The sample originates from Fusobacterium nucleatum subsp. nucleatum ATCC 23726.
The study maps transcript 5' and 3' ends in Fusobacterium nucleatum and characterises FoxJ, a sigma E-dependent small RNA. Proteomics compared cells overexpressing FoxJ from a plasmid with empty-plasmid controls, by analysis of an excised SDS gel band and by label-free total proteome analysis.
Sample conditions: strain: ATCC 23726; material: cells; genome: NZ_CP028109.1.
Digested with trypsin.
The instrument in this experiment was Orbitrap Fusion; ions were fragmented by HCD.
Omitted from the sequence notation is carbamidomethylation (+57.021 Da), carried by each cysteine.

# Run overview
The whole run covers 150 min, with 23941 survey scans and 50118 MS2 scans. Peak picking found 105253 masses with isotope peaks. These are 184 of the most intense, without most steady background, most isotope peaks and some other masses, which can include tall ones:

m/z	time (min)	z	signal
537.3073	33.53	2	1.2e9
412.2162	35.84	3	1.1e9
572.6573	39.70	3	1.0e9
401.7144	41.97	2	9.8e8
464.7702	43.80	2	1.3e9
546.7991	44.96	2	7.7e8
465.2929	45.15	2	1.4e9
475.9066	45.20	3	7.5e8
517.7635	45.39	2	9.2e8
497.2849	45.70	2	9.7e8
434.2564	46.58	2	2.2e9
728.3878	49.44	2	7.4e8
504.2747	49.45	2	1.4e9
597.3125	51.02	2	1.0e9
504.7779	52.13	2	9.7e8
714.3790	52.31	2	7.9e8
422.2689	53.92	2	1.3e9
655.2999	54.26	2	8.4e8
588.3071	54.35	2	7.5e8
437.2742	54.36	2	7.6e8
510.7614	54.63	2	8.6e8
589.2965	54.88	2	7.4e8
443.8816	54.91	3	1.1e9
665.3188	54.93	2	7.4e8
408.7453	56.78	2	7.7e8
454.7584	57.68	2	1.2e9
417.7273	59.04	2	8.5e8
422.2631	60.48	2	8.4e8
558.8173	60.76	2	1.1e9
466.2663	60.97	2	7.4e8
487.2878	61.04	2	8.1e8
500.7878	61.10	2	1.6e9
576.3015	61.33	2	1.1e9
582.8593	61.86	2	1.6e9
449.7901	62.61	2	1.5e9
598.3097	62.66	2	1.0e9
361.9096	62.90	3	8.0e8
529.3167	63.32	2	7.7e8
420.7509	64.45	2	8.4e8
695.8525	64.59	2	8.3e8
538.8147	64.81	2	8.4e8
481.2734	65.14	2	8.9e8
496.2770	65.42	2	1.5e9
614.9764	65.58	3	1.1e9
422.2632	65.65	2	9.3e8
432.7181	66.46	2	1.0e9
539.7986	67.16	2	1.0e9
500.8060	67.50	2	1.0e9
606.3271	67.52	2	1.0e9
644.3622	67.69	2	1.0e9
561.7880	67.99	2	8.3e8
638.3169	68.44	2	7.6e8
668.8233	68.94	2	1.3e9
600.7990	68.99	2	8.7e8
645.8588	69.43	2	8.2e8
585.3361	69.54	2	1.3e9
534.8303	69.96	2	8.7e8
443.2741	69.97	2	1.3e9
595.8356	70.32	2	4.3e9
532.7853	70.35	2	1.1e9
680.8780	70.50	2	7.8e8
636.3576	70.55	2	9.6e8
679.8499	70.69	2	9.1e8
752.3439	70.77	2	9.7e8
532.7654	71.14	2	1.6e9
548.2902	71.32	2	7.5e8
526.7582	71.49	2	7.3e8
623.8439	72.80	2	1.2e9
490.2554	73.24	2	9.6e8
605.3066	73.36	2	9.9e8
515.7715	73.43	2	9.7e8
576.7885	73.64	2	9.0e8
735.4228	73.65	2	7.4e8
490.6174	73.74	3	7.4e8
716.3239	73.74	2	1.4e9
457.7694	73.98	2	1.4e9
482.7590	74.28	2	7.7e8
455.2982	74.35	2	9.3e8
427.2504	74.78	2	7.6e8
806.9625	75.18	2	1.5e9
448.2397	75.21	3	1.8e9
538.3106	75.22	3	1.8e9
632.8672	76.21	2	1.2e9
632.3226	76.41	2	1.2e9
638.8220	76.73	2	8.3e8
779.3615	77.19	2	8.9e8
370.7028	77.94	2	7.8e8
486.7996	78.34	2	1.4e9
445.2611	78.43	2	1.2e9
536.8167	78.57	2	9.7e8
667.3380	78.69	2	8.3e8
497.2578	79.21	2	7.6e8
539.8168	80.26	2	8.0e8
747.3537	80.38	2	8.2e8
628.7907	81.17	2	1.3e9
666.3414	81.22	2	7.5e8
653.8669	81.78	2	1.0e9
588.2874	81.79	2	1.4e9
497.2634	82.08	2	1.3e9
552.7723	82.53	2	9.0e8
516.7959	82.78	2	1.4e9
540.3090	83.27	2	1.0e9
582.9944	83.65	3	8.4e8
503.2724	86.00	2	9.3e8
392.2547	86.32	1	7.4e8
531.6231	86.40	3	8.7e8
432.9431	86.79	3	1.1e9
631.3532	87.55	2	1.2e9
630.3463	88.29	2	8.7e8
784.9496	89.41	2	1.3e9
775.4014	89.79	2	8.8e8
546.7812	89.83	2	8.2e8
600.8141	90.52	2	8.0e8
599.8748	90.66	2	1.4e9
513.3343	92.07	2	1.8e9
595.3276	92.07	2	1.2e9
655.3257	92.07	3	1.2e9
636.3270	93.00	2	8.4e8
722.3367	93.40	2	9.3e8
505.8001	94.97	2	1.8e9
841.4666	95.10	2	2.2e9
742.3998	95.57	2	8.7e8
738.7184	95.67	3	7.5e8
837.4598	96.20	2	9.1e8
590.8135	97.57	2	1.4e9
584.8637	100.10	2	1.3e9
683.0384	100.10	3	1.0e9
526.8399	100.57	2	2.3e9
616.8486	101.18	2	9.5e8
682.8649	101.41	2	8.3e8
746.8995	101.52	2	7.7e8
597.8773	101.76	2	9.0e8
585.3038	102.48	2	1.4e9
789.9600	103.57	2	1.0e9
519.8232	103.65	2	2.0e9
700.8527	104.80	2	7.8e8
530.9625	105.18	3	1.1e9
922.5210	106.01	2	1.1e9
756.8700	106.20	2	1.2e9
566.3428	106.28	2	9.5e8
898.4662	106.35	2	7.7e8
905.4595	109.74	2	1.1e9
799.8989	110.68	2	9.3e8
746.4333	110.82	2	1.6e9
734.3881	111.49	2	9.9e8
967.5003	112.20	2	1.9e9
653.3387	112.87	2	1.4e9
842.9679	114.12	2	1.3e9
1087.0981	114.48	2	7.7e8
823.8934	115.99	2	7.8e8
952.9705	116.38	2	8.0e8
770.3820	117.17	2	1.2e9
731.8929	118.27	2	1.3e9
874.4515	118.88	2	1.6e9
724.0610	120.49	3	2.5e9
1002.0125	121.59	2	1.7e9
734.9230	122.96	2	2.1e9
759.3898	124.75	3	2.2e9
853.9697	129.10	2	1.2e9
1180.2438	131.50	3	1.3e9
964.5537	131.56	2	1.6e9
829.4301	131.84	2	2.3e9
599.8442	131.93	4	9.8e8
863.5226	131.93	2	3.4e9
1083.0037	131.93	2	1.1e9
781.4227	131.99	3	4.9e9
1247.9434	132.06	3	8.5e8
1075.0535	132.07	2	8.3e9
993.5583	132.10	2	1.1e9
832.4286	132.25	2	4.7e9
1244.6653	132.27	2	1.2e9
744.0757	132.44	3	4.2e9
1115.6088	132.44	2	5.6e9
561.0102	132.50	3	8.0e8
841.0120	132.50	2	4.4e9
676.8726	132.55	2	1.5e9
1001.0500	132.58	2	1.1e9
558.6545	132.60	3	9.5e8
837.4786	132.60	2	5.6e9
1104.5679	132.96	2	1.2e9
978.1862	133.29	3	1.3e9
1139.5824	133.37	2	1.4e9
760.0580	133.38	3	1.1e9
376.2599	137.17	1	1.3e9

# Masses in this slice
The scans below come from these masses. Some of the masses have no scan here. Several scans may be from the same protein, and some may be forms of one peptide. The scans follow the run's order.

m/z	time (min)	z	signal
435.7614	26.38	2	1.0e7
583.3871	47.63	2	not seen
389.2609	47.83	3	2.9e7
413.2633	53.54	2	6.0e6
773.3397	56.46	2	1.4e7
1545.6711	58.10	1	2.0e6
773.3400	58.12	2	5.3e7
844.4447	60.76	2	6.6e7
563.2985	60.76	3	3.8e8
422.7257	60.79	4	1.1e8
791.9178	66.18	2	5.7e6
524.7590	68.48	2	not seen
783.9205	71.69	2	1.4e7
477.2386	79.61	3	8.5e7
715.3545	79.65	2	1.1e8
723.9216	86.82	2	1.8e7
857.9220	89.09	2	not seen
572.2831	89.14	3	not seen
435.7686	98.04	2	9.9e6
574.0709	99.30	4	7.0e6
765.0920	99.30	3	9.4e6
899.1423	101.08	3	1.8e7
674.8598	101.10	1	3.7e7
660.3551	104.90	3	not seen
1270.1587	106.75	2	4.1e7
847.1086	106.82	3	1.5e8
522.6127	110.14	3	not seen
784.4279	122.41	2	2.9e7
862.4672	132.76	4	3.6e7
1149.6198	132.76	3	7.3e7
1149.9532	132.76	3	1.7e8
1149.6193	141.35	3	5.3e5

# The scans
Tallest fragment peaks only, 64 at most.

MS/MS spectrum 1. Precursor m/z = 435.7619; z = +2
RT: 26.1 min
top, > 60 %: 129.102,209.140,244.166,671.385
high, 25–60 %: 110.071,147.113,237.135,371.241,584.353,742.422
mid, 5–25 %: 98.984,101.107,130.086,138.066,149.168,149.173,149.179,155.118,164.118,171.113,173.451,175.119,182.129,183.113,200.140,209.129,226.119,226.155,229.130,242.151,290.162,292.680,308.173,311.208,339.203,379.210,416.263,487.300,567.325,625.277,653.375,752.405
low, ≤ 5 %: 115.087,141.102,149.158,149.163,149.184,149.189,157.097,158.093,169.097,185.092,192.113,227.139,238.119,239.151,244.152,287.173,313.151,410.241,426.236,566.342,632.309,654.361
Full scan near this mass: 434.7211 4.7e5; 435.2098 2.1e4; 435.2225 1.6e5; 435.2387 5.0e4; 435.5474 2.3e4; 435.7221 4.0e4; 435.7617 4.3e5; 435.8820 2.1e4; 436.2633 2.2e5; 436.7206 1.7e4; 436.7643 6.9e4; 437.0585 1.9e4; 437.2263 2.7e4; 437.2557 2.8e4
Proposed peptides: {"KASPAGIAR": "firm"}
Source protein: Fructose-bisphosphate aldolase class 1 (fda, Q8RGH3)
Assigned peaks: {"y(7)": 671.385, "y(6)": 584.353, "y(8)": 742.422, "y(1)": 175.119, "y(5)": 487.300, "y(6)(2+)": 292.680, "y(4)": 416.263, "b(2)-NH3": 183.113, "b(2)": 200.140, "b(2)-H2O": 182.129, "a(1)": 101.107, "int. PAGI": 339.203, "y(2)-NH3": 229.130, "int. AGI": 242.151, "y(7)-H2O": 653.375, "int. PAG": 226.119, "y(6)-NH3": 567.325, "b(3)": 287.173, "y(1)-NH3": 158.093, "int. SPAG": 313.151, "y(7)-NH3": 654.361, "y(5)(2+)": 244.152, "int. PAGIA": 410.241}

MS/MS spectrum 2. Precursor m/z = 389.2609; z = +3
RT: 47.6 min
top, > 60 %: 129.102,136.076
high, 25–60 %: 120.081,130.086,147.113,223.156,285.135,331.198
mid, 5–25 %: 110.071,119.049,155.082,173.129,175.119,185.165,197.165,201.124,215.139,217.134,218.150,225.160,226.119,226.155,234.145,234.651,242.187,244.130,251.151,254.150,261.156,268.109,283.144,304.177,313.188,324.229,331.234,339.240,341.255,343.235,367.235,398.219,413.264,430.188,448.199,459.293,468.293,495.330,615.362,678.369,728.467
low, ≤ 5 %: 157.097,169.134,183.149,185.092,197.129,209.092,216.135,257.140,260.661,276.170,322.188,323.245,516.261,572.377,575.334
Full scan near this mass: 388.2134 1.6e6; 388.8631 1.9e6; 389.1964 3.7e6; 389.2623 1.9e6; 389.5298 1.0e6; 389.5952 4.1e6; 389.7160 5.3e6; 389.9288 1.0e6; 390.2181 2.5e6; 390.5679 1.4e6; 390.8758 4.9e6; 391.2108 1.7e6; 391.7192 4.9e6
Proposed peptides: {"KLVPGVLKPSK": "firm"}
Source protein: PTS system, N-acetylglucosamine-specific IIBC component (nagE, D5REM5)
Assigned peaks: {"y(1)-H2O": 129.102, "y(3)": 331.198, "y(1)": 147.113, "y(1)-NH3": 130.086, "int. VPG": 254.150, "y(2)": 234.145, "b(5)": 495.330, "y(8)(2+)": 413.264, "b(2)": 242.187, "b(2)-NH3": 225.160, "y(4)": 459.293, "y(7)": 728.467, "y(3)-H2O": 313.188, "int. LVPG": 367.235, "b(3)": 341.255, "b(3)-NH3": 324.229, "int. LKP": 339.240, "b(3)-H2O": 323.245, "y(5)": 572.377, "y(2)-H2O": 216.135, "y(3)-H2O(2+)": 157.097}

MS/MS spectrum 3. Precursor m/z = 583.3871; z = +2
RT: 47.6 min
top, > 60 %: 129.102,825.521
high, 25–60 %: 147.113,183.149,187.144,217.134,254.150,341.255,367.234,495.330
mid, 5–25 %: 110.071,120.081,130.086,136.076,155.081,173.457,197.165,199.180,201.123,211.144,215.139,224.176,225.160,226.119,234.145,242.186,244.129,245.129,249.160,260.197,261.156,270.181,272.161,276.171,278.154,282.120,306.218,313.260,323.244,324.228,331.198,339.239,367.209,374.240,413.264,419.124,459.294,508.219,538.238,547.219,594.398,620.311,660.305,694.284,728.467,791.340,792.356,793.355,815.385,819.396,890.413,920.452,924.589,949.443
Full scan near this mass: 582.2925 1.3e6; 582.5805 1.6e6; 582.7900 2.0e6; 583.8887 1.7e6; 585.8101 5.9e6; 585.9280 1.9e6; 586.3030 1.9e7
The same neutral mass as scan 2, at another charge and at about the same time. The peaks in common include scan 2's b(3), b(5), y(1), y(2), y(3), y(4), y(7) and y(8)(2+).
Proposed peptides: {"KLVPGVLKPSK": "firm"}
Source protein: PTS system, N-acetylglucosamine-specific IIBC component (nagE, D5REM5)
Assigned peaks: {"y(1)-H2O": 129.102, "y(8)": 825.521, "int. LVPG": 367.234, "b(5)": 495.330, "int. VPG": 254.150, "b(3)": 341.255, "y(1)": 147.113, "b(3)-H2O": 323.244, "b(2)": 242.186, "y(3)": 331.198, "y(8)(2+)": 413.264, "int. LKP": 339.239, "y(1)-NH3": 130.086, "y(9)": 924.589, "a(3)": 313.260, "y(4)": 459.294, "int. GVL": 270.181, "b(2)-H2O": 224.176, "y(2)": 234.145, "y(7)": 728.467, "b(3)-NH3": 324.228, "b(6)": 594.398, "b(2)-NH3": 225.160}
Apparently also in the isolation window: TLGVVGESGCGK/2 at m/z 582.29, with b(2) 215.139, b(3) 272.161, y(5) 508.219, y(7) 694.284, y(8) 793.355, y(10) 949.443

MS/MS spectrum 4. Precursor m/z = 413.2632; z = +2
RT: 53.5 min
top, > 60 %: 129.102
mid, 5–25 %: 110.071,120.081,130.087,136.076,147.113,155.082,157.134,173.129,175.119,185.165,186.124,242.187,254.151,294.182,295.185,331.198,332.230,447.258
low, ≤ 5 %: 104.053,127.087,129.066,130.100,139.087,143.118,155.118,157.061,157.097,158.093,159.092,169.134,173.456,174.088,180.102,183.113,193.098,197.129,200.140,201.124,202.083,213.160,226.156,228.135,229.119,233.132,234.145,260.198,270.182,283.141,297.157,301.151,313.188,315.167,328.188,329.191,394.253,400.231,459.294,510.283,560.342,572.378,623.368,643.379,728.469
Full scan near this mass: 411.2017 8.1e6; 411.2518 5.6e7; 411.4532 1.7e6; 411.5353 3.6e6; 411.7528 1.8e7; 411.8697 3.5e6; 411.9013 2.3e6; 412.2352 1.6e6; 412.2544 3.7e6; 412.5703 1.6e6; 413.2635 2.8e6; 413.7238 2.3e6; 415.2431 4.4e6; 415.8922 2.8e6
Compared with scan 3, the neutral mass is about 340.25 Da lighter. Recurring here: scan 3's y(1), y(2), y(3), y(4) and y(7). Moved by the same mass: that scan's b(5) to 155.082 (b(2) here), b(6) to 254.151 (b(3) here).
Proposed peptides: {"PGVLKPSK": "firm"}
Source protein: PTS system, N-acetylglucosamine-specific IIBC component (nagE, D5REM5)
Assigned peaks: {"y(1)-H2O": 129.102, "y(1)": 147.113, "y(3)": 331.198, "y(1)-NH3": 130.087, "b(2)": 155.082, "b(3)": 254.151, "y(7)": 728.469, "y(3)-H2O": 313.188, "y(2)": 234.145, "a(2)": 127.087, "y(4)": 459.294, "int. GVL": 270.182, "y(5)": 572.378, "a(3)": 226.156}

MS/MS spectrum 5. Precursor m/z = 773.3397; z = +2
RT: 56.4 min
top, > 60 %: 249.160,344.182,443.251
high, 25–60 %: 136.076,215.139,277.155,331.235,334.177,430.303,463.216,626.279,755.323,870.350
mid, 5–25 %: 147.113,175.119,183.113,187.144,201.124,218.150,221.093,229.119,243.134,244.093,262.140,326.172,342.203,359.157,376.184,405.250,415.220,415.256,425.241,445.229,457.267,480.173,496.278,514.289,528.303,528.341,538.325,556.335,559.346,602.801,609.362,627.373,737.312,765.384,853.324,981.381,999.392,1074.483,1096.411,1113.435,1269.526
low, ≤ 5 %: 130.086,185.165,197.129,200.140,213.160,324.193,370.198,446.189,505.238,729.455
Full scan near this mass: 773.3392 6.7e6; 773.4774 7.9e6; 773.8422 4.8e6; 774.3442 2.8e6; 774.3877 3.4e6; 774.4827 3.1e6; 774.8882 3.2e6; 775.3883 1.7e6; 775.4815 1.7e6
Proposed peptides: {"LYGVNEN[+0.9840]EYSNDK": "firm"}
Source protein: Fructose-bisphosphate aldolase class 1 (fda, Q8RGH3)
Assigned peaks: {"a(2)": 249.160, "Imm-Y": 136.076, "b(3)": 334.177, "y(7)": 870.350, "y(5)": 626.279, "b(2)": 277.155, "y(6)": 755.323, "y(4)": 463.216, "y(9)": 1113.435, "y(1)": 147.113, "y(11)": 1269.526, "y(3)": 376.184, "y(8)": 999.392, "y(2)": 262.140, "int. YG": 221.093, "int. NE": 244.093, "y(8)-H2O": 981.381, "y(6)-H2O": 737.312, "y(9)-NH3": 1096.411, "y(3)-NH3": 359.157, "y(7)-NH3": 853.324, "int. YSND": 480.173, "y(1)-NH3": 130.086, "y(4)-NH3": 446.189}

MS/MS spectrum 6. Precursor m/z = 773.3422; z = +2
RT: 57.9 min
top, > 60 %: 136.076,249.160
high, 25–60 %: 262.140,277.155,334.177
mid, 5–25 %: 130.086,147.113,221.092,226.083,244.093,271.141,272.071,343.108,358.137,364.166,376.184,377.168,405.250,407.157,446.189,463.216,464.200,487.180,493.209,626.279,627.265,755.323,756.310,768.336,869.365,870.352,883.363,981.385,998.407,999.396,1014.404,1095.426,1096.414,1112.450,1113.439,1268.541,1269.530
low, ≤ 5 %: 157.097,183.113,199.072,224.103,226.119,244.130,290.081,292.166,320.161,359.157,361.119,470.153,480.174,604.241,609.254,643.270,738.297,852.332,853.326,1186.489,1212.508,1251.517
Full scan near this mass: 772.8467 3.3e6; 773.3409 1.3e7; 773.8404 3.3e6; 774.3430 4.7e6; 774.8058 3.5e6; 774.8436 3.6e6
Same precursor as scan 5, but 2 min later. A modification may sit on another residue here, which would move the fragments between the two sites. Recurring here: that scan's b(2), b(3), y(1), y(2), y(7), y(8), y(9) and y(11).
Proposed peptides: {"LYGVNENEYSN[+0.9840]DK": "good"}
Source protein: Fructose-bisphosphate aldolase class 1 (fda, Q8RGH3)
Assigned peaks: {"a(2)": 249.160, "Imm-Y": 136.076, "b(3)": 334.177, "b(2)": 277.155, "y(2)": 262.140, "y(9)": 1113.439, "y(11)": 1269.530, "y(4)": 464.200, "int. NE": 244.093, "y(5)": 627.265, "y(7)": 870.352, "y(3)": 377.168, "int. YG": 221.092, "y(1)": 147.113, "int. NENE": 487.180, "y(6)": 756.310, "y(8)": 999.396, "y(4)-H2O": 446.189, "y(9)-NH3": 1096.414, "int. NEY": 407.157, "y(8)-H2O": 981.385, "int. GVN": 271.141, "y(9)-H2O": 1095.426, "y(1)-NH3": 130.086, "int. NEN": 358.137, "int. NE-H2O": 226.083, "y(3)-H2O": 359.157, "int. YGV": 320.161, "int. GV": 157.097, "y(2)-H2O": 244.130, "y(6)-H2O": 738.297, "y(7)-NH3": 853.326, "y(10)": 1212.508, "y(5)-H2O": 609.254, "y(7)-H2O": 852.332, "y(11)-H2O": 1251.517}

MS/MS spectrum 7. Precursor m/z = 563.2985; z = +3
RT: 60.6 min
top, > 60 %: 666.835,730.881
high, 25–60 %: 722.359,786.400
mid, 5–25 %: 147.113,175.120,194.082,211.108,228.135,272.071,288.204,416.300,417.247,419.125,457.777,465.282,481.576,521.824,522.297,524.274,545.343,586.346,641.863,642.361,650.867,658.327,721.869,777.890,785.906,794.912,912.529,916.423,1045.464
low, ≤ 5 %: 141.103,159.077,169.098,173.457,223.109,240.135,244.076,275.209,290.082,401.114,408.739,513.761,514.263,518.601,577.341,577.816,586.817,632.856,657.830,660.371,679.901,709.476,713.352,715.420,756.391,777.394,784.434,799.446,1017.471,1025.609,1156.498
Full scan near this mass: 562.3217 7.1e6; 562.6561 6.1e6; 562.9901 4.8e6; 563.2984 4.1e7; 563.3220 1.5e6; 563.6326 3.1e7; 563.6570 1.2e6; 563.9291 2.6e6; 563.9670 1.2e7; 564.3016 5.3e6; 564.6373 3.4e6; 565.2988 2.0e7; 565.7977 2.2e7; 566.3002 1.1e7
Proposed peptides: {"VQCEEILRDEIRK": "firm"}
Source protein: Fructose-bisphosphate aldolase class 1 (fda, Q8RGH3)
Assigned peaks: {"y(11)(2+)": 730.881, "y(12)-NH3(2+)": 786.400, "y(12)(2+)": 794.912, "y(10)(2+)": 650.867, "y(3)": 416.300, "y(9)(2+)": 586.346, "b(2)": 228.135, "b(2)-NH3": 211.108, "y(8)(2+)": 521.824, "y(4)": 545.343, "y(12)-H2O(2+)": 785.906, "y(5)-H2O": 642.361, "y(7)(2+)": 465.282, "int. CE-H2O": 272.071, "int. CEE": 419.125, "y(7)-NH3": 912.529, "y(10)-H2O(2+)": 641.863, "y(1)": 147.113, "y(5)": 660.371, "int. CE": 290.082, "y(6)-NH3": 799.446, "int. LRDE": 514.263, "y(9)-H2O(2+)": 577.341, "y(8)-NH3": 1025.609, "int. CEE-H2O": 401.114, "y(6)(2+)": 408.739}

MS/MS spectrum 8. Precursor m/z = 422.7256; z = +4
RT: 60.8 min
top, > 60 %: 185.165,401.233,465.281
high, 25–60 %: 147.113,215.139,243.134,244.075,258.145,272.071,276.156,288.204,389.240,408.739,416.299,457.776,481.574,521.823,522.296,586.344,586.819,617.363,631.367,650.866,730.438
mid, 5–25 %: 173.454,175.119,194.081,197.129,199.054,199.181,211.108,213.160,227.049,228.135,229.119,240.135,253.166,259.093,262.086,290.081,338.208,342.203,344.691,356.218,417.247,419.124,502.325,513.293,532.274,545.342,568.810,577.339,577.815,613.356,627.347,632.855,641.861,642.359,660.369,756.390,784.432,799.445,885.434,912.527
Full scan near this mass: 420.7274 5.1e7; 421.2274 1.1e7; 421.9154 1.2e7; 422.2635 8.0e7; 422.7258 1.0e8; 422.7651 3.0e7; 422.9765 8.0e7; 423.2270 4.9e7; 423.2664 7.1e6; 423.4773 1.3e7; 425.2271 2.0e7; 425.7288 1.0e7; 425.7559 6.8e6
Same neutral mass as scan 7, at another charge and at about the same time. Shared peaks include that scan's y(3), y(4), y(5), y(6)(2+), y(7)(2+), y(8)(2+), y(9)(2+) and y(10)(2+).
Proposed peptides: {"VQCEEILRDEIRK": "firm"}
Source protein: Fructose-bisphosphate aldolase class 1 (fda, Q8RGH3)
Assigned peaks: {"y(7)(2+)": 465.281, "y(8)(2+)": 521.823, "y(9)(2+)": 586.344, "y(10)(2+)": 650.866, "y(3)": 416.299, "y(1)": 147.113, "y(6)(2+)": 408.739, "b(2)": 228.135, "y(9)-H2O(2+)": 577.339, "y(5)-H2O": 642.359, "y(10)-H2O(2+)": 641.861, "y(5)": 660.369, "y(4)": 545.342, "b(2)-NH3": 211.108, "y(6)-NH3": 799.445, "int. EIL": 356.218, "int. CEE": 419.124, "y(7)-NH3": 912.527, "int. EIL-H2O": 338.208}

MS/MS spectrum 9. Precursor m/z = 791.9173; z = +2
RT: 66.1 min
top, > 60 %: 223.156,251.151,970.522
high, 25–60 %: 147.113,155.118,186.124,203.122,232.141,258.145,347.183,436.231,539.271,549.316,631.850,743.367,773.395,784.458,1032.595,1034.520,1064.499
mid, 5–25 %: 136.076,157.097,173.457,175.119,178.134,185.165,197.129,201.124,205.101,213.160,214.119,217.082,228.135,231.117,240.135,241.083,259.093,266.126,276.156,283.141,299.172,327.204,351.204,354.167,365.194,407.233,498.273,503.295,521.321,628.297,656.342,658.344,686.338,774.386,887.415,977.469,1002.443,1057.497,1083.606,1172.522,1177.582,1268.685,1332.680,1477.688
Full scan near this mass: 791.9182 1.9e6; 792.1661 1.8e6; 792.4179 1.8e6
Proposed peptides: {"HLNALPETSNVM[+15.9949]LK": "firm"}
Source protein: Fructose-bisphosphate aldolase class 1 (fda, Q8RGH3)
Assigned peaks: {"b(2)": 251.151, "a(2)": 223.156, "y(9)-CH4SO": 970.522, "b(4)": 436.231, "b(5)": 549.316, "y(1)": 147.113, "y(9)": 1034.520, "b(3)-H2O": 347.183, "b(10)(2+)": 539.271, "y(12)-CH4SO": 1268.685, "a(5)": 521.321, "b(3)": 365.194, "int. LNA": 299.172, "int. PETSNV": 628.297, "y(3)": 407.233, "y(12)": 1332.680, "y(10)-CH4SO": 1083.606}

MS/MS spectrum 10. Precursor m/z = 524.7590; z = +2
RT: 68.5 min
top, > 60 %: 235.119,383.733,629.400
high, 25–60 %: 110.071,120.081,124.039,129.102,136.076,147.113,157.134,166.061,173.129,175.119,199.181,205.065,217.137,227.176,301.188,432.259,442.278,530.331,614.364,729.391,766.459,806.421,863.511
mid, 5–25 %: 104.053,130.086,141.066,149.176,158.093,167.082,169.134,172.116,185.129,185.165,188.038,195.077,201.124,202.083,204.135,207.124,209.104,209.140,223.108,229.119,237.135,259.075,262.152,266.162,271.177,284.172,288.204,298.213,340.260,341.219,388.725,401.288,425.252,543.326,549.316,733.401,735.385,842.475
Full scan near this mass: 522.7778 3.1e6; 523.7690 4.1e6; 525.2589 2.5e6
Proposed peptides: {"EM[+15.9949]FDLIHK": "tentative", "VECEEILR selected as M+1": "speculative"}
Source protein: Fructose-bisphosphate aldolase class 1 (fda, Q8RGH3), if the peptide is right
Assigned peaks under the best match: {"y(1)-H2O": 129.102, "Imm-H": 110.071, "Imm-F": 120.081, "y(1)": 147.113, "y(1)-NH3": 130.086, "y(2)": 284.172, "b(2)-H2O": 259.075, "Imm-M": 104.053, "y(2)-H2O": 266.162}

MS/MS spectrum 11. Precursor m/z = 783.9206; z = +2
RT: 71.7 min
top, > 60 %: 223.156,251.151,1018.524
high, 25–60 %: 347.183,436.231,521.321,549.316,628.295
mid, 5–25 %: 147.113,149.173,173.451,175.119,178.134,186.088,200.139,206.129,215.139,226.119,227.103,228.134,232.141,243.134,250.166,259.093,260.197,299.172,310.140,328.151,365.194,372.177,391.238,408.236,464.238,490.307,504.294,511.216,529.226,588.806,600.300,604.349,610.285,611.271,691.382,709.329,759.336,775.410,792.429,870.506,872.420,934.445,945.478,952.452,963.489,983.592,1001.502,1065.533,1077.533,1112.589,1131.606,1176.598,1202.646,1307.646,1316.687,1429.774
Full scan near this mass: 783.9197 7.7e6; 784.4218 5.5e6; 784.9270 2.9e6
Against scan 9, the neutral mass is about 15.99 Da lighter. Shared peaks include that scan's b(2), b(3), b(4), b(5) and y(1). Shifted by that mass: scan 9's y(3) to 391.238, y(9) to 1018.524, y(12) to 1316.687.
Proposed peptides: {"HLNALPETSNVMLK": "firm"}
Source protein: Fructose-bisphosphate aldolase class 1 (fda, Q8RGH3)
Assigned peaks: {"b(2)": 251.151, "a(2)": 223.156, "y(9)": 1018.524, "b(5)": 549.316, "b(4)": 436.231, "b(3)-H2O": 347.183, "int. PETSNV": 628.295, "a(5)": 521.321, "y(1)": 147.113, "b(3)": 365.194, "y(12)": 1316.687, "int. PETSN": 529.226, "y(2)": 260.197, "b(10)": 1077.533, "int. LNA": 299.172, "y(3)": 391.238, "int. PET": 328.151, "int. LN": 228.134, "b(11)(2+)": 588.806, "y(10)": 1131.606, "y(6)": 691.382, "b(11)": 1176.598, "a(4)": 408.236, "y(7)": 792.429, "int. PE": 227.103, "b(7)": 775.410, "b(9)": 963.489, "int. PET-H2O": 310.140, "b(9)-H2O": 945.478, "b(12)": 1307.646, "y(9)-NH3": 1001.502, "y(4)": 490.307, "y(13)": 1429.774, "int. LN-CO": 200.139, "int. NA": 186.088, "y(5)": 604.349, "y(11)": 1202.646}

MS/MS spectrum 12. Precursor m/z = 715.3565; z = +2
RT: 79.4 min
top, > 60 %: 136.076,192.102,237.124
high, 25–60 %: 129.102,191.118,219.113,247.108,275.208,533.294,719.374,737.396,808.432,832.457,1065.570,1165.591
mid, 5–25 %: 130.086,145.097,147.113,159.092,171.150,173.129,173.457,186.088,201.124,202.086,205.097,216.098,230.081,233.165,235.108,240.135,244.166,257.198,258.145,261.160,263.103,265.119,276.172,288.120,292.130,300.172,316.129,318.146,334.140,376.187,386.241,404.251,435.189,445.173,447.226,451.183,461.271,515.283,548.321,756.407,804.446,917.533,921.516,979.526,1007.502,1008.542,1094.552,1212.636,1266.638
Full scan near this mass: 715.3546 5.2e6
Proposed peptides: {"YTADFLWEEKK": "firm"}
Source protein: Fructose-bisphosphate aldolase class 1 (fda, Q8RGH3)
Assigned peaks: {"Imm-Y": 136.076, "a(2)": 237.124, "y(1)-H2O": 129.102, "y(5)": 719.374, "b(2)-H2O": 247.108, "y(2)": 275.208, "y(9)": 1165.591, "y(4)": 533.294, "y(6)": 832.457, "b(2)": 265.119, "y(8)": 1094.552, "y(7)": 979.526, "int. EK-H2O": 240.135, "int. ADF": 334.140, "y(1)": 147.113, "int. TAD": 288.120, "y(3)-H2O": 386.241, "int. FL-CO": 233.165, "y(10)": 1266.638, "b(3)-H2O": 318.146, "int. WE": 316.129, "y(3)": 404.251, "int. WEE": 445.173, "Imm-W": 159.092, "y(1)-NH3": 130.086, "int. FL": 261.160, "int. LW": 300.172, "int. DF-CO": 235.108, "int. ADFL": 447.226, "b(4)": 451.183, "y(2)-H2O": 257.198, "y(4)-H2O": 515.283, "int. DF": 263.103, "int. EK": 258.145, "int. TADF": 435.189, "int. DFL": 376.187}

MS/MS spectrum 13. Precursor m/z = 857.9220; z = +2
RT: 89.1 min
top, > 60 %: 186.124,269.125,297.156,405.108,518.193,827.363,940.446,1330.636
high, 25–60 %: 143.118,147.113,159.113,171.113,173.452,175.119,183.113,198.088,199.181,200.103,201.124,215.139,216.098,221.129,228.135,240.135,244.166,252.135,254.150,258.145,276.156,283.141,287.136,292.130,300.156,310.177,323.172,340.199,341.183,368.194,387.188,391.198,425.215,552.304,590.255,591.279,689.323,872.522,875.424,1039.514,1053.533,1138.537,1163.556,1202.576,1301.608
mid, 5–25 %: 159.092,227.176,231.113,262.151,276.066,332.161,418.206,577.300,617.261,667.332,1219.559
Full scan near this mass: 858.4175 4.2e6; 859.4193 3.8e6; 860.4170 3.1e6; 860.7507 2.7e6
Proposed peptides: {"IDGKYTADFLWEEK": "good"}
Source protein: Fructose-bisphosphate aldolase class 1 (fda, Q8RGH3)
Assigned peaks: {"y(1)": 147.113, "y(4)": 591.279, "y(9)": 1138.537, "y(10)": 1301.608, "a(3)": 258.145, "y(3)-H2O": 387.188, "y(2)": 276.156, "a(2)": 201.124, "Imm-W": 159.092, "b(5)": 577.300}
Apparently also in the isolation window: AGASVGAYVICDEIYK/2 at m/z 858.42, with b(3) 200.103, b(4) 287.136, y(2) 310.177, y(4) 552.304, y(5) 667.332, y(6) 827.363, y(7) 940.446, y(8) 1039.514, y(9) 1202.576, y(11) 1330.636

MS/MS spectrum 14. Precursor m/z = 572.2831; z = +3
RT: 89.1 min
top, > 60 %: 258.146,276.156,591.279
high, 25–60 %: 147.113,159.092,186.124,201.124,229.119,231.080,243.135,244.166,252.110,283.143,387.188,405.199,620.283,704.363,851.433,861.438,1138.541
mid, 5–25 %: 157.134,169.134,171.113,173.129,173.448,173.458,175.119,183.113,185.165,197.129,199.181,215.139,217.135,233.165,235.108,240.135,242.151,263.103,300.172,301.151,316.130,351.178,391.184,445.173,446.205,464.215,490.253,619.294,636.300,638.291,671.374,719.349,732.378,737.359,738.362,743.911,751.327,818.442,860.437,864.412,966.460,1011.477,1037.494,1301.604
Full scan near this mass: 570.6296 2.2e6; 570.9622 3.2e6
Same neutral mass as scan 13, in a different charge state and at about the same time. Recurring here: scan 13's y(1), y(2), y(4), y(9) and y(10).
Proposed peptides: {"IDGKYTADFLWEEK": "firm"}
Source protein: Fructose-bisphosphate aldolase class 1 (fda, Q8RGH3)
Assigned peaks: {"y(4)": 591.279, "y(2)": 276.156, "a(3)": 258.146, "a(2)": 201.124, "y(1)": 147.113, "y(3)-H2O": 387.188, "Imm-W": 159.092, "y(5)": 704.363, "int. GK": 186.124, "y(6)": 851.433, "y(3)": 405.199, "b(2)": 229.119, "y(9)": 1138.541, "y(10)": 1301.604, "int. DGKY": 464.215, "b(8)": 864.412, "y(7)": 966.460, "int. WE": 316.130, "y(8)": 1037.494, "int. DGK": 301.151, "int. WEE": 445.173, "int. DF": 263.103, "int. LW": 300.172, "int. DF-CO": 235.108, "b(9)": 1011.477}

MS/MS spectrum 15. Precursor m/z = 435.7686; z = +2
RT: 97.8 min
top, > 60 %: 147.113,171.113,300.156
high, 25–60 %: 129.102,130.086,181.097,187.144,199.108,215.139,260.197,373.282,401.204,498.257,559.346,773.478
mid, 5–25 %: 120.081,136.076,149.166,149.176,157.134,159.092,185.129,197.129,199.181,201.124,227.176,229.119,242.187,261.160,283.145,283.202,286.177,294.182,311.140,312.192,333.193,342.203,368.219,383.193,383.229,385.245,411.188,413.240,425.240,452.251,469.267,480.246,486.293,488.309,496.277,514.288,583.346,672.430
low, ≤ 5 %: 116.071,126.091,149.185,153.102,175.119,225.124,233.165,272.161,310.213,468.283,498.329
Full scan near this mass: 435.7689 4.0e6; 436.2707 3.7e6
Proposed peptides: {"PTLADLLK": "firm"}
Source protein: Fructose-bisphosphate aldolase class 1 (fda, Q8RGH3)
Assigned peaks: {"int. LAD": 300.156, "a(2)": 171.113, "y(1)": 147.113, "y(1)-NH3": 130.086, "int. TLAD": 401.204, "y(2)": 260.197, "y(1)-H2O": 129.102, "int. TL": 215.139, "b(2)-H2O": 181.097, "b(2)": 199.108, "b(5)": 498.257, "int. TL-CO": 187.144, "y(5)": 559.346, "y(7)": 773.478, "y(3)": 373.282, "y(6)": 672.430, "int. LL-CO": 199.181, "int. LADL": 413.240, "y(4)": 488.309, "b(3)-H2O": 294.182, "int. TL-H2O": 197.129, "int. DL": 229.119, "int. LA-CO": 157.134, "int. DL-CO": 201.124, "int. LL": 227.176, "int. LA": 185.129, "b(3)": 312.192, "y(2)-H2O": 242.187, "int. TLA": 286.177, "b(4)": 383.229, "int. DLL": 342.203, "b(5)-H2O": 480.246}

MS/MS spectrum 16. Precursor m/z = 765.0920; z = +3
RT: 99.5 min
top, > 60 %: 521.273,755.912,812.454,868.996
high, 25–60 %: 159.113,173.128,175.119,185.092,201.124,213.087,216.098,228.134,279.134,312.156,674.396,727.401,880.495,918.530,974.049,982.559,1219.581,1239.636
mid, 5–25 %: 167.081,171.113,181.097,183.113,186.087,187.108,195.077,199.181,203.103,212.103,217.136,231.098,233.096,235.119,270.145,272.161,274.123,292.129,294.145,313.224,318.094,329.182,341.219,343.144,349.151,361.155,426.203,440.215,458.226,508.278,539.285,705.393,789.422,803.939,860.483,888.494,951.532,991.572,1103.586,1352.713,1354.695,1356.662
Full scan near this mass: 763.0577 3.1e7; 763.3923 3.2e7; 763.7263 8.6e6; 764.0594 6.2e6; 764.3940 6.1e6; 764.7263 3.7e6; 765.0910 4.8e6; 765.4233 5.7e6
Proposed peptides: {"ETVQVIIGPHVEFVATELRR": "firm"}
Source protein: PTS system, N-acetylglucosamine-specific IIBC component (nagE, D5REM5)
Assigned peaks: {"y(15)(2+)": 868.996, "y(13)(2+)": 755.912, "y(14)(2+)": 812.454, "y(16)(2+)": 918.530, "int. VQ": 228.134, "y(1)": 175.119, "y(12)(2+)": 727.401, "y(5)": 674.396, "b(2)-H2O": 213.087, "int. TV-CO": 173.128, "y(17)(2+)": 982.559, "y(17)-NH3(2+)": 974.049, "b(3)-H2O": 312.156, "int. TV": 201.124, "b(2)": 231.098, "y(15)-NH3(2+)": 860.483, "int. QVI": 341.219, "b(5)-H2O": 539.285, "y(9)-NH3": 1103.586, "b(4)-H2O": 440.215, "int. VAT": 272.161, "int. TVQ": 329.182, "b(4)": 458.226, "int. IG": 171.113, "a(2)": 203.103, "int. TV-H2O": 183.113, "int. PH": 235.119, "y(14)-NH3(2+)": 803.939, "y(8)": 991.572}
Apparently also in the isolation window: SVYQGQYILSTYVDGSLNRK/3 at m/z 764.39, with b(2) 187.108, y(7) 789.422, y(8) 888.494, y(11) 1239.636, y(12) 1352.713

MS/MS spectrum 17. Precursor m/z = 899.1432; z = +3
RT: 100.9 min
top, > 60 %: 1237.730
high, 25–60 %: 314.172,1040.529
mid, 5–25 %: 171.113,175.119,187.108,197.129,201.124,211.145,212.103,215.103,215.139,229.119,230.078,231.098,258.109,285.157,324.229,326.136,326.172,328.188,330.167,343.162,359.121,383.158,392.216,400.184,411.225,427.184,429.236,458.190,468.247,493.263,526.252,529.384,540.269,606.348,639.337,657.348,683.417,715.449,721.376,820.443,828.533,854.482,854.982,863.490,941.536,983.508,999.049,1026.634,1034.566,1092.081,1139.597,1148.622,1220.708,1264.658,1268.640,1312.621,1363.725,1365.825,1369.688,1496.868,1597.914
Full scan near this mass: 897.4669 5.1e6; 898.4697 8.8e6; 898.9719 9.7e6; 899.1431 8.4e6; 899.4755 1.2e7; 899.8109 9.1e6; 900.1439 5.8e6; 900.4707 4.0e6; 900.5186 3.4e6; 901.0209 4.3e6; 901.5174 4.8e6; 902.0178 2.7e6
Proposed peptides: {"GLNDLDADGVQTMKPNPTLADLLKR": "firm"}
Source protein: Fructose-bisphosphate aldolase class 1 (fda, Q8RGH3)
Assigned peaks: {"y(11)": 1237.730, "y(9)": 1026.634, "y(4)": 529.384, "int. ND": 230.078, "b(4)": 400.184, "y(1)": 175.119, "y(20)(2+)": 1092.081, "y(12)": 1365.825, "y(17)(2+)": 941.536, "b(2)": 171.113, "int. LND": 343.162, "y(19)(2+)": 1034.566, "int. PN": 212.103, "y(6)": 715.449, "int. NDLD": 458.190, "y(15)-NH3(2+)": 854.982, "y(12)(2+)": 683.417, "b(3)": 285.157, "y(18)(2+)": 999.049, "int. TL": 215.139, "y(7)": 828.533, "y(15)-H2O(2+)": 854.482, "int. DL": 229.119, "int. DL-CO": 201.124, "y(13)": 1496.868, "b(4)-NH3": 383.158, "y(11)-NH3": 1220.708, "y(21)(2+)": 1148.622, "int. TL-H2O": 197.129, "y(14)": 1597.914, "y(15)(2+)": 863.490, "int. DADG": 359.121}
Apparently also in the isolation window: VDVLTEVGYVDITGTSK/2 at m/z 898.47, with b(2) 215.103, b(3) 314.172, y(4) 392.216, y(5) 493.263, y(6) 606.348, b(6) 657.348, y(7) 721.376, y(8) 820.443, y(9) 983.508, y(10) 1040.529, y(11) 1139.597, y(12) 1268.640, y(13) 1369.688

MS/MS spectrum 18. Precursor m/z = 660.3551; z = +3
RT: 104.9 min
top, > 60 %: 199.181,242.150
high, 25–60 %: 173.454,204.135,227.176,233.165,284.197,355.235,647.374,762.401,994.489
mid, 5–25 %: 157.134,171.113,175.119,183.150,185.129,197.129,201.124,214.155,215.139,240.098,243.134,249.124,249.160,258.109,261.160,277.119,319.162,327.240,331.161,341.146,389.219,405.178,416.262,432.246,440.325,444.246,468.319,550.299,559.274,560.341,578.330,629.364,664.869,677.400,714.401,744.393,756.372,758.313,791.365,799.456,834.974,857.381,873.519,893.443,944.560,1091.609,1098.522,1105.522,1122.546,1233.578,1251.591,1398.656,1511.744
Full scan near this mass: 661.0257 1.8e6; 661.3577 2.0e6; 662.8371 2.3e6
Proposed peptides: {"ILGAILFEQTMDSKIDGK": "firm"}
Source protein: Fructose-bisphosphate aldolase class 1 (fda, Q8RGH3)
Assigned peaks: {"a(2)": 199.181, "int. LGA": 242.150, "y(6)": 647.374, "y(7)": 762.401, "b(2)": 227.176, "b(4)": 355.235, "int. LF-CO": 233.165, "y(2)": 204.135, "y(9)": 994.489, "b(3)": 284.197, "y(3)": 319.162, "y(8)": 893.443, "y(12)": 1398.656, "a(4)": 327.240, "y(11)": 1251.591, "int. LF": 261.160, "y(10)-NH3": 1105.522, "int. DSKI": 444.246, "y(4)": 432.246, "int. FE": 277.119, "int. FE-CO": 249.124, "y(5)": 560.341, "int. LG": 171.113, "int. AI-CO": 157.134, "int. FEQ": 405.178, "y(10)": 1122.546, "y(7)-H2O": 744.393, "y(11)-H2O": 1233.578, "int. EQ-H2O": 240.098, "int. AI": 185.129, "b(5)": 468.319, "a(5)": 440.325, "y(13)": 1511.744, "int. EQ": 258.109, "y(6)-H2O": 629.364, "int. DSK": 331.161, "y(13)(2+)": 756.372}

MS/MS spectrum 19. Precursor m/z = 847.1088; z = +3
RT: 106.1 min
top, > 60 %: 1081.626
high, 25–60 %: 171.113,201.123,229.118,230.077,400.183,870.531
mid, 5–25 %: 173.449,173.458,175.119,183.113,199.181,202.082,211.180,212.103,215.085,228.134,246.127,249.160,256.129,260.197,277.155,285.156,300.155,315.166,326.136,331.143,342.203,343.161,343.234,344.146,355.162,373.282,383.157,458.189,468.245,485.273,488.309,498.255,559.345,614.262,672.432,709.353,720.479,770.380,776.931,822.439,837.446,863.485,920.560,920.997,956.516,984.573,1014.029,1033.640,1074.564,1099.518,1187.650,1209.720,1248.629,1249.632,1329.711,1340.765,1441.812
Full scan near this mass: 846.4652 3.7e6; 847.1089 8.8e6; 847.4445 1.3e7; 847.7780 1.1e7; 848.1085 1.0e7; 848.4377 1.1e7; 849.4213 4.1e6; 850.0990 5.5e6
Against scan 17, the neutral mass is about 156.10 Da lighter. The peaks in common include that scan's b(2), b(3) and b(4). Moved by the same mass: scan 17's y(4) to 373.282 (y(3) here), y(6) to 559.345 (y(5) here), y(7) to 672.432 (y(6) here), y(9) to 870.531 (y(8) here), y(11) to 1081.626 (y(10) here).
Proposed peptides: {"GLNDLDADGVQTMKPNPTLADLLK": "firm"}
Source protein: Fructose-bisphosphate aldolase class 1 (fda, Q8RGH3)
Assigned peaks: {"y(10)": 1081.626, "int. ND": 230.077, "int. DL": 229.118, "int. DL-CO": 201.123, "b(4)": 400.183, "b(2)": 171.113, "y(8)": 870.531, "int. DLL": 342.203, "y(16)(2+)": 863.485, "y(17)(2+)": 920.997, "int. PN": 212.103, "int. LND": 343.161, "y(11)": 1209.720, "y(2)": 260.197, "b(3)": 285.156, "y(18)(2+)": 956.516, "y(5)": 559.345, "y(19)(2+)": 1014.029, "int. LDA": 300.155, "int. LN": 228.134, "b(4)-NH3": 383.157, "y(13)": 1441.812, "int. PTLAD": 498.255, "y(3)": 373.282, "y(12)": 1340.765, "y(4)": 488.309, "int. ND-CO": 202.082, "int. DLD": 344.146, "y(14)-NH3(2+)": 776.931, "int. NDLD": 458.189, "y(9)": 984.573, "y(6)": 672.432}

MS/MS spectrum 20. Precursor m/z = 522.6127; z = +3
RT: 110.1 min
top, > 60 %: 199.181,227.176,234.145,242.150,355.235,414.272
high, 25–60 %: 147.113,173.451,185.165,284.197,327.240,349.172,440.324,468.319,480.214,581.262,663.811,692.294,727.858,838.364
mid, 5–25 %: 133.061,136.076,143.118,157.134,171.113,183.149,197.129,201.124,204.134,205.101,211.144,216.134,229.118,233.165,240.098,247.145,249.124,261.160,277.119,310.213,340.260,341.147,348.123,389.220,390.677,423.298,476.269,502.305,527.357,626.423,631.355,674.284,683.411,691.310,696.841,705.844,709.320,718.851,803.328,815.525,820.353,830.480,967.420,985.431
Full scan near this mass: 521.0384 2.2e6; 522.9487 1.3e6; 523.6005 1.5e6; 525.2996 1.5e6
Compared with scan 18, this peptide measures about 413.23 Da lighter. Shared peaks include that scan's b(2), b(3), b(4) and b(5). Shifted by that mass: scan 18's y(5) to 147.113 (y(1) here), y(6) to 234.145 (y(2) here), y(7) to 349.172 (y(3) here), y(8) to 480.214 (y(4) here), y(9) to 581.262 (y(5) here).
Proposed peptides: {"ILGAILFEQTMDSK": "firm"}
Source protein: Fructose-bisphosphate aldolase class 1 (fda, Q8RGH3)
Assigned peaks: {"a(2)": 199.181, "b(4)": 355.235, "int. LGA": 242.150, "y(2)": 234.145, "b(2)": 227.176, "y(5)": 581.262, "b(5)": 468.319, "y(3)": 349.172, "a(4)": 327.240, "y(1)": 147.113, "y(6)-NH3": 692.294, "y(4)": 480.214, "b(3)": 284.197, "a(5)": 440.324, "y(7)": 838.364, "int. LF-CO": 233.165, "int. LG-CO": 143.118, "int. LG": 171.113, "y(8)": 985.431, "y(6)": 709.320, "int. LF": 261.160, "y(6)-H2O": 691.310, "y(2)-H2O": 216.134, "y(7)-H2O": 820.353, "int. FE-CO": 249.124, "int. FE": 277.119, "int. TMD": 348.123, "y(8)-H2O": 967.420}

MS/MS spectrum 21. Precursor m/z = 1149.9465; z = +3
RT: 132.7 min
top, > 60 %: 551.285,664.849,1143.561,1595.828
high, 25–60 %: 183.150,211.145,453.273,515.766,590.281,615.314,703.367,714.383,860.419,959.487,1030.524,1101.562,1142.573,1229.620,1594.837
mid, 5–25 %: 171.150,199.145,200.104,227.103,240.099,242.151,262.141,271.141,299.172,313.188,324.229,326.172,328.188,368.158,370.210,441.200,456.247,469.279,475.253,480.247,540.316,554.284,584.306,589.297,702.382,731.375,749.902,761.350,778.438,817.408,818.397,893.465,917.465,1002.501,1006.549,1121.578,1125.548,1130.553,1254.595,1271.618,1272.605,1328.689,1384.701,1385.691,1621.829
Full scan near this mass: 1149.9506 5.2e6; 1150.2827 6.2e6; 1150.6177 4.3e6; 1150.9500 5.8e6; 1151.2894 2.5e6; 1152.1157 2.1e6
Proposed peptides: {"VVEQQFEVAAQVVAAGLIPIIEPEVDIN[+0.9840]NVDK": "good"}
Source protein: Fructose-bisphosphate aldolase class 1 (fda, Q8RGH3)
Assigned peaks: {"y(14)": 1595.828, "y(10)": 1143.561, "b(8)": 959.487, "b(9)": 1030.524, "int. IP": 211.145, "b(11)": 1229.620, "int. PIIE": 453.273, "int. IP-CO": 183.150, "b(7)": 860.419, "b(10)": 1101.562, "y(6)": 703.367, "y(5)": 590.281, "y(4)": 475.253, "int. AQ": 200.104, "int. PEVD": 441.200, "int. LIP": 324.229, "b(12)": 1328.689, "b(6)": 731.375, "b(2)": 199.145, "y(7)": 818.397, "b(5)": 584.306, "y(11)": 1272.605, "int. AAQ": 271.141, "y(12)": 1385.691, "int. VAAQ": 370.210, "a(2)": 171.150, "y(2)": 262.141, "int. AQV": 299.172, "int. PEVDI": 554.284, "y(10)-H2O": 1125.548, "y(8)": 917.465, "y(11)-H2O": 1254.595, "b(3)": 328.188, "int. PEV": 326.172, "b(4)": 456.247, "int. VAA": 242.151, "int. EP": 227.103, "int. AAGL": 313.188}

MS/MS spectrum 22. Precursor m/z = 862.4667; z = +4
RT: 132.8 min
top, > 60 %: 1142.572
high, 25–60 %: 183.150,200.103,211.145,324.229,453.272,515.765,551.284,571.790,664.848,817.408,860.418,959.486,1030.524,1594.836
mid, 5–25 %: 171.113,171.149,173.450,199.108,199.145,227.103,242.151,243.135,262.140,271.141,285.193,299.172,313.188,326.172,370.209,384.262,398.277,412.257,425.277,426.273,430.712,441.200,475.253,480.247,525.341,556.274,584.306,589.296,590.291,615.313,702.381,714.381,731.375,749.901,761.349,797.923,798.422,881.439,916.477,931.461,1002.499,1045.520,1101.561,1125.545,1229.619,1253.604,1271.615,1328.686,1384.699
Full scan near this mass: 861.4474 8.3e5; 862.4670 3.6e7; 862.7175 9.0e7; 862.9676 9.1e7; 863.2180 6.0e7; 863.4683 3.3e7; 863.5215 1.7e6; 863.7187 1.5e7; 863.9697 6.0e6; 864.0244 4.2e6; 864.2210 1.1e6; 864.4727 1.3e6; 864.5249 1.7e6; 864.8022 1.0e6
Compared with scan 21, this peptide measures about 0.98 Da lighter. Recurring here: scan 21's b(7), b(8), b(9), b(10), b(11), b(12), y(2) and y(4). Shifted by that mass: that scan's y(5) to 589.296, y(6) to 702.381, y(7) to 817.408, y(8) to 916.477, y(10) to 1142.572.
Proposed peptides: {"VVEQQFEVAAQVVAAGLIPIIEPEVDINNVDK": "firm"}
Source protein: Fructose-bisphosphate aldolase class 1 (fda, Q8RGH3)
Assigned peaks: {"y(10)": 1142.572, "int. IP": 211.145, "b(7)": 860.418, "b(8)": 959.486, "int. IP-CO": 183.150, "b(9)": 1030.524, "int. PIIE": 453.272, "y(14)": 1594.836, "y(7)": 817.408, "int. LIP": 324.229, "y(10)(2+)": 571.790, "int. AQ": 200.103, "y(8)": 916.477, "y(6)": 702.381, "int. AAGL": 313.188, "y(11)": 1271.615, "b(10)": 1101.561, "y(5)": 589.296, "int. EP": 227.103, "y(12)": 1384.699, "int. PEVD": 441.200, "b(11)": 1229.619, "int. VAA": 242.151, "b(5)": 584.306, "b(2)": 199.145, "b(6)": 731.375, "a(2)": 171.149, "int. AAQ": 271.141, "y(4)": 475.253, "y(9)": 1045.520, "y(2)": 262.140, "int. EP-CO": 199.108, "y(10)-NH3": 1125.545, "y(11)-H2O": 1253.604, "int. VAAQ": 370.209, "b(12)": 1328.686, "y(14)(2+) iso1": 798.422, "int. PEV": 326.172, "int. AQV": 299.172, "y(14)(2+)": 797.923, "int. IE": 243.135, "int. VA": 171.113}

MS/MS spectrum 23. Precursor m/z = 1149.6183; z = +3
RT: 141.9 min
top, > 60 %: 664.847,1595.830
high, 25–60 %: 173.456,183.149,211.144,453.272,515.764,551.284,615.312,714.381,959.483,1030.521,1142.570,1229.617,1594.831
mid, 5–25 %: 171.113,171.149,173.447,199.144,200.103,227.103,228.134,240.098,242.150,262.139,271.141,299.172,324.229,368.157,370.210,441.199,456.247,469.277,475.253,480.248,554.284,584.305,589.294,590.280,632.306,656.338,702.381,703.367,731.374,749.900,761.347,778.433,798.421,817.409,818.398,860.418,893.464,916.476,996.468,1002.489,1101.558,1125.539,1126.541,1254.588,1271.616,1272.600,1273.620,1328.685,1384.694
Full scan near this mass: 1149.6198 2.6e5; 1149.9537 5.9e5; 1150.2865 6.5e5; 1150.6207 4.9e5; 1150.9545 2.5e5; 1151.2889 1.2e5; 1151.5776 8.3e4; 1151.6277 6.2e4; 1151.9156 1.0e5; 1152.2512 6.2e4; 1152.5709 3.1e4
The same neutral mass as scan 22, in a different charge state, but 9 min later. Shared peaks include that scan's y(5), y(6), y(7), y(8), y(10), y(11), y(12) and y(14).
Proposed peptides: {"VVEQQFEVAAQVVAAGLIPIIEPEVDINNVDK": "firm"}
Source protein: Fructose-bisphosphate aldolase class 1 (fda, Q8RGH3)
Assigned peaks: {"y(14) iso1": 1595.830, "y(10)": 1142.570, "y(14)": 1594.831, "b(8)": 959.483, "b(11)": 1229.617, "int. PIIE": 453.272, "b(9)": 1030.521, "b(7)": 860.418, "int. AAG": 200.103, "int. LIP": 324.229, "b(10)": 1101.558, "b(5)": 584.305, "y(6)": 702.381, "a(2)": 171.149, "b(6)": 731.374, "int. AAQ": 271.141, "b(12)": 1328.685, "int. PEVD": 441.199, "b(2)": 199.144, "y(5)": 589.294, "b(4)": 456.247, "y(12)": 1384.694, "y(11)": 1271.616, "y(7)": 817.409, "int. AQV": 299.172, "int. VAA": 242.150, "y(4)": 475.253, "y(11)-NH3": 1254.588, "y(2)": 262.139, "int. VAAQ": 370.210, "y(8)": 916.476, "int. PEVDI": 554.284, "y(10)-NH3": 1125.539}

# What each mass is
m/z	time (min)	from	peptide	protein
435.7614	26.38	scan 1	KASPAGIAR	fda
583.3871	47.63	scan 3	KLVPGVLKPSK	nagE
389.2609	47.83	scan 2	KLVPGVLKPSK	nagE
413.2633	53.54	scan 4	PGVLKPSK	nagE
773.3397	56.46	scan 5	LYGVNEN[+0.9840]EYSNDK	fda
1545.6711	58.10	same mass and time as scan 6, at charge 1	LYGVNENEYSN[+0.9840]DK	fda
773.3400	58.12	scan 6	LYGVNENEYSN[+0.9840]DK	fda
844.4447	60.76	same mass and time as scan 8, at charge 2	VQCEEILRDEIRK	fda
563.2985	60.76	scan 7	VQCEEILRDEIRK	fda
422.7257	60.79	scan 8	VQCEEILRDEIRK	fda
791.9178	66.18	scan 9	HLNALPETSNVM[+15.9949]LK	fda
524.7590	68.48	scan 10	EM[+15.9949]FDLIHK (uncertain)	fda, if the peptide is right
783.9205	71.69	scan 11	HLNALPETSNVMLK	fda
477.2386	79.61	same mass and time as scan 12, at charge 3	YTADFLWEEKK	fda
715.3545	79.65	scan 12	YTADFLWEEKK	fda
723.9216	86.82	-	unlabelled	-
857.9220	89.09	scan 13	IDGKYTADFLWEEK	fda
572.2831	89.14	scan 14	IDGKYTADFLWEEK	fda
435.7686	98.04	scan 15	PTLADLLK	fda
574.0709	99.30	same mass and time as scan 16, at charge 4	ETVQVIIGPHVEFVATELRR	nagE
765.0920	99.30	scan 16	ETVQVIIGPHVEFVATELRR	nagE
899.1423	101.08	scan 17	GLNDLDADGVQTMKPNPTLADLLKR	fda
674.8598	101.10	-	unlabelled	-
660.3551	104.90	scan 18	ILGAILFEQTMDSKIDGK	fda
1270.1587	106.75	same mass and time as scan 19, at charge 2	GLNDLDADGVQTMKPNPTLADLLK	fda
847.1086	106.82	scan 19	GLNDLDADGVQTMKPNPTLADLLK	fda
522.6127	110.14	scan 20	ILGAILFEQTMDSK	fda
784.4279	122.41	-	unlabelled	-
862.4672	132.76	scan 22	VVEQQFEVAAQVVAAGLIPIIEPEVDINNVDK	fda
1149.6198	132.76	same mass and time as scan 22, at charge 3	VVEQQFEVAAQVVAAGLIPIIEPEVDINNVDK	fda
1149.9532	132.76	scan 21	VVEQQFEVAAQVVAAGLIPIIEPEVDIN[+0.9840]NVDK	fda
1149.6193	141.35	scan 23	VVEQQFEVAAQVVAAGLIPIIEPEVDINNVDK	fda

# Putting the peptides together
- Scans 1, 5, 6, 7, 8, 9, 11, 12, 13, 14, 15, 17, 18, 19, 20, 21, 22 and 23: 12 peptides of Fructose-bisphosphate aldolase class 1 (fda, Q8RGH3). These scans cover residues 31-43, 67-95, 105-129 and 146-213 of its 295 residues. Scan 10 may belong here too.
- Scans 2, 3, 4 and 16: 3 peptides of PTS system, N-acetylglucosamine-specific IIBC component (nagE, D5REM5). These scans cover residues 455-485 of its 489 residues.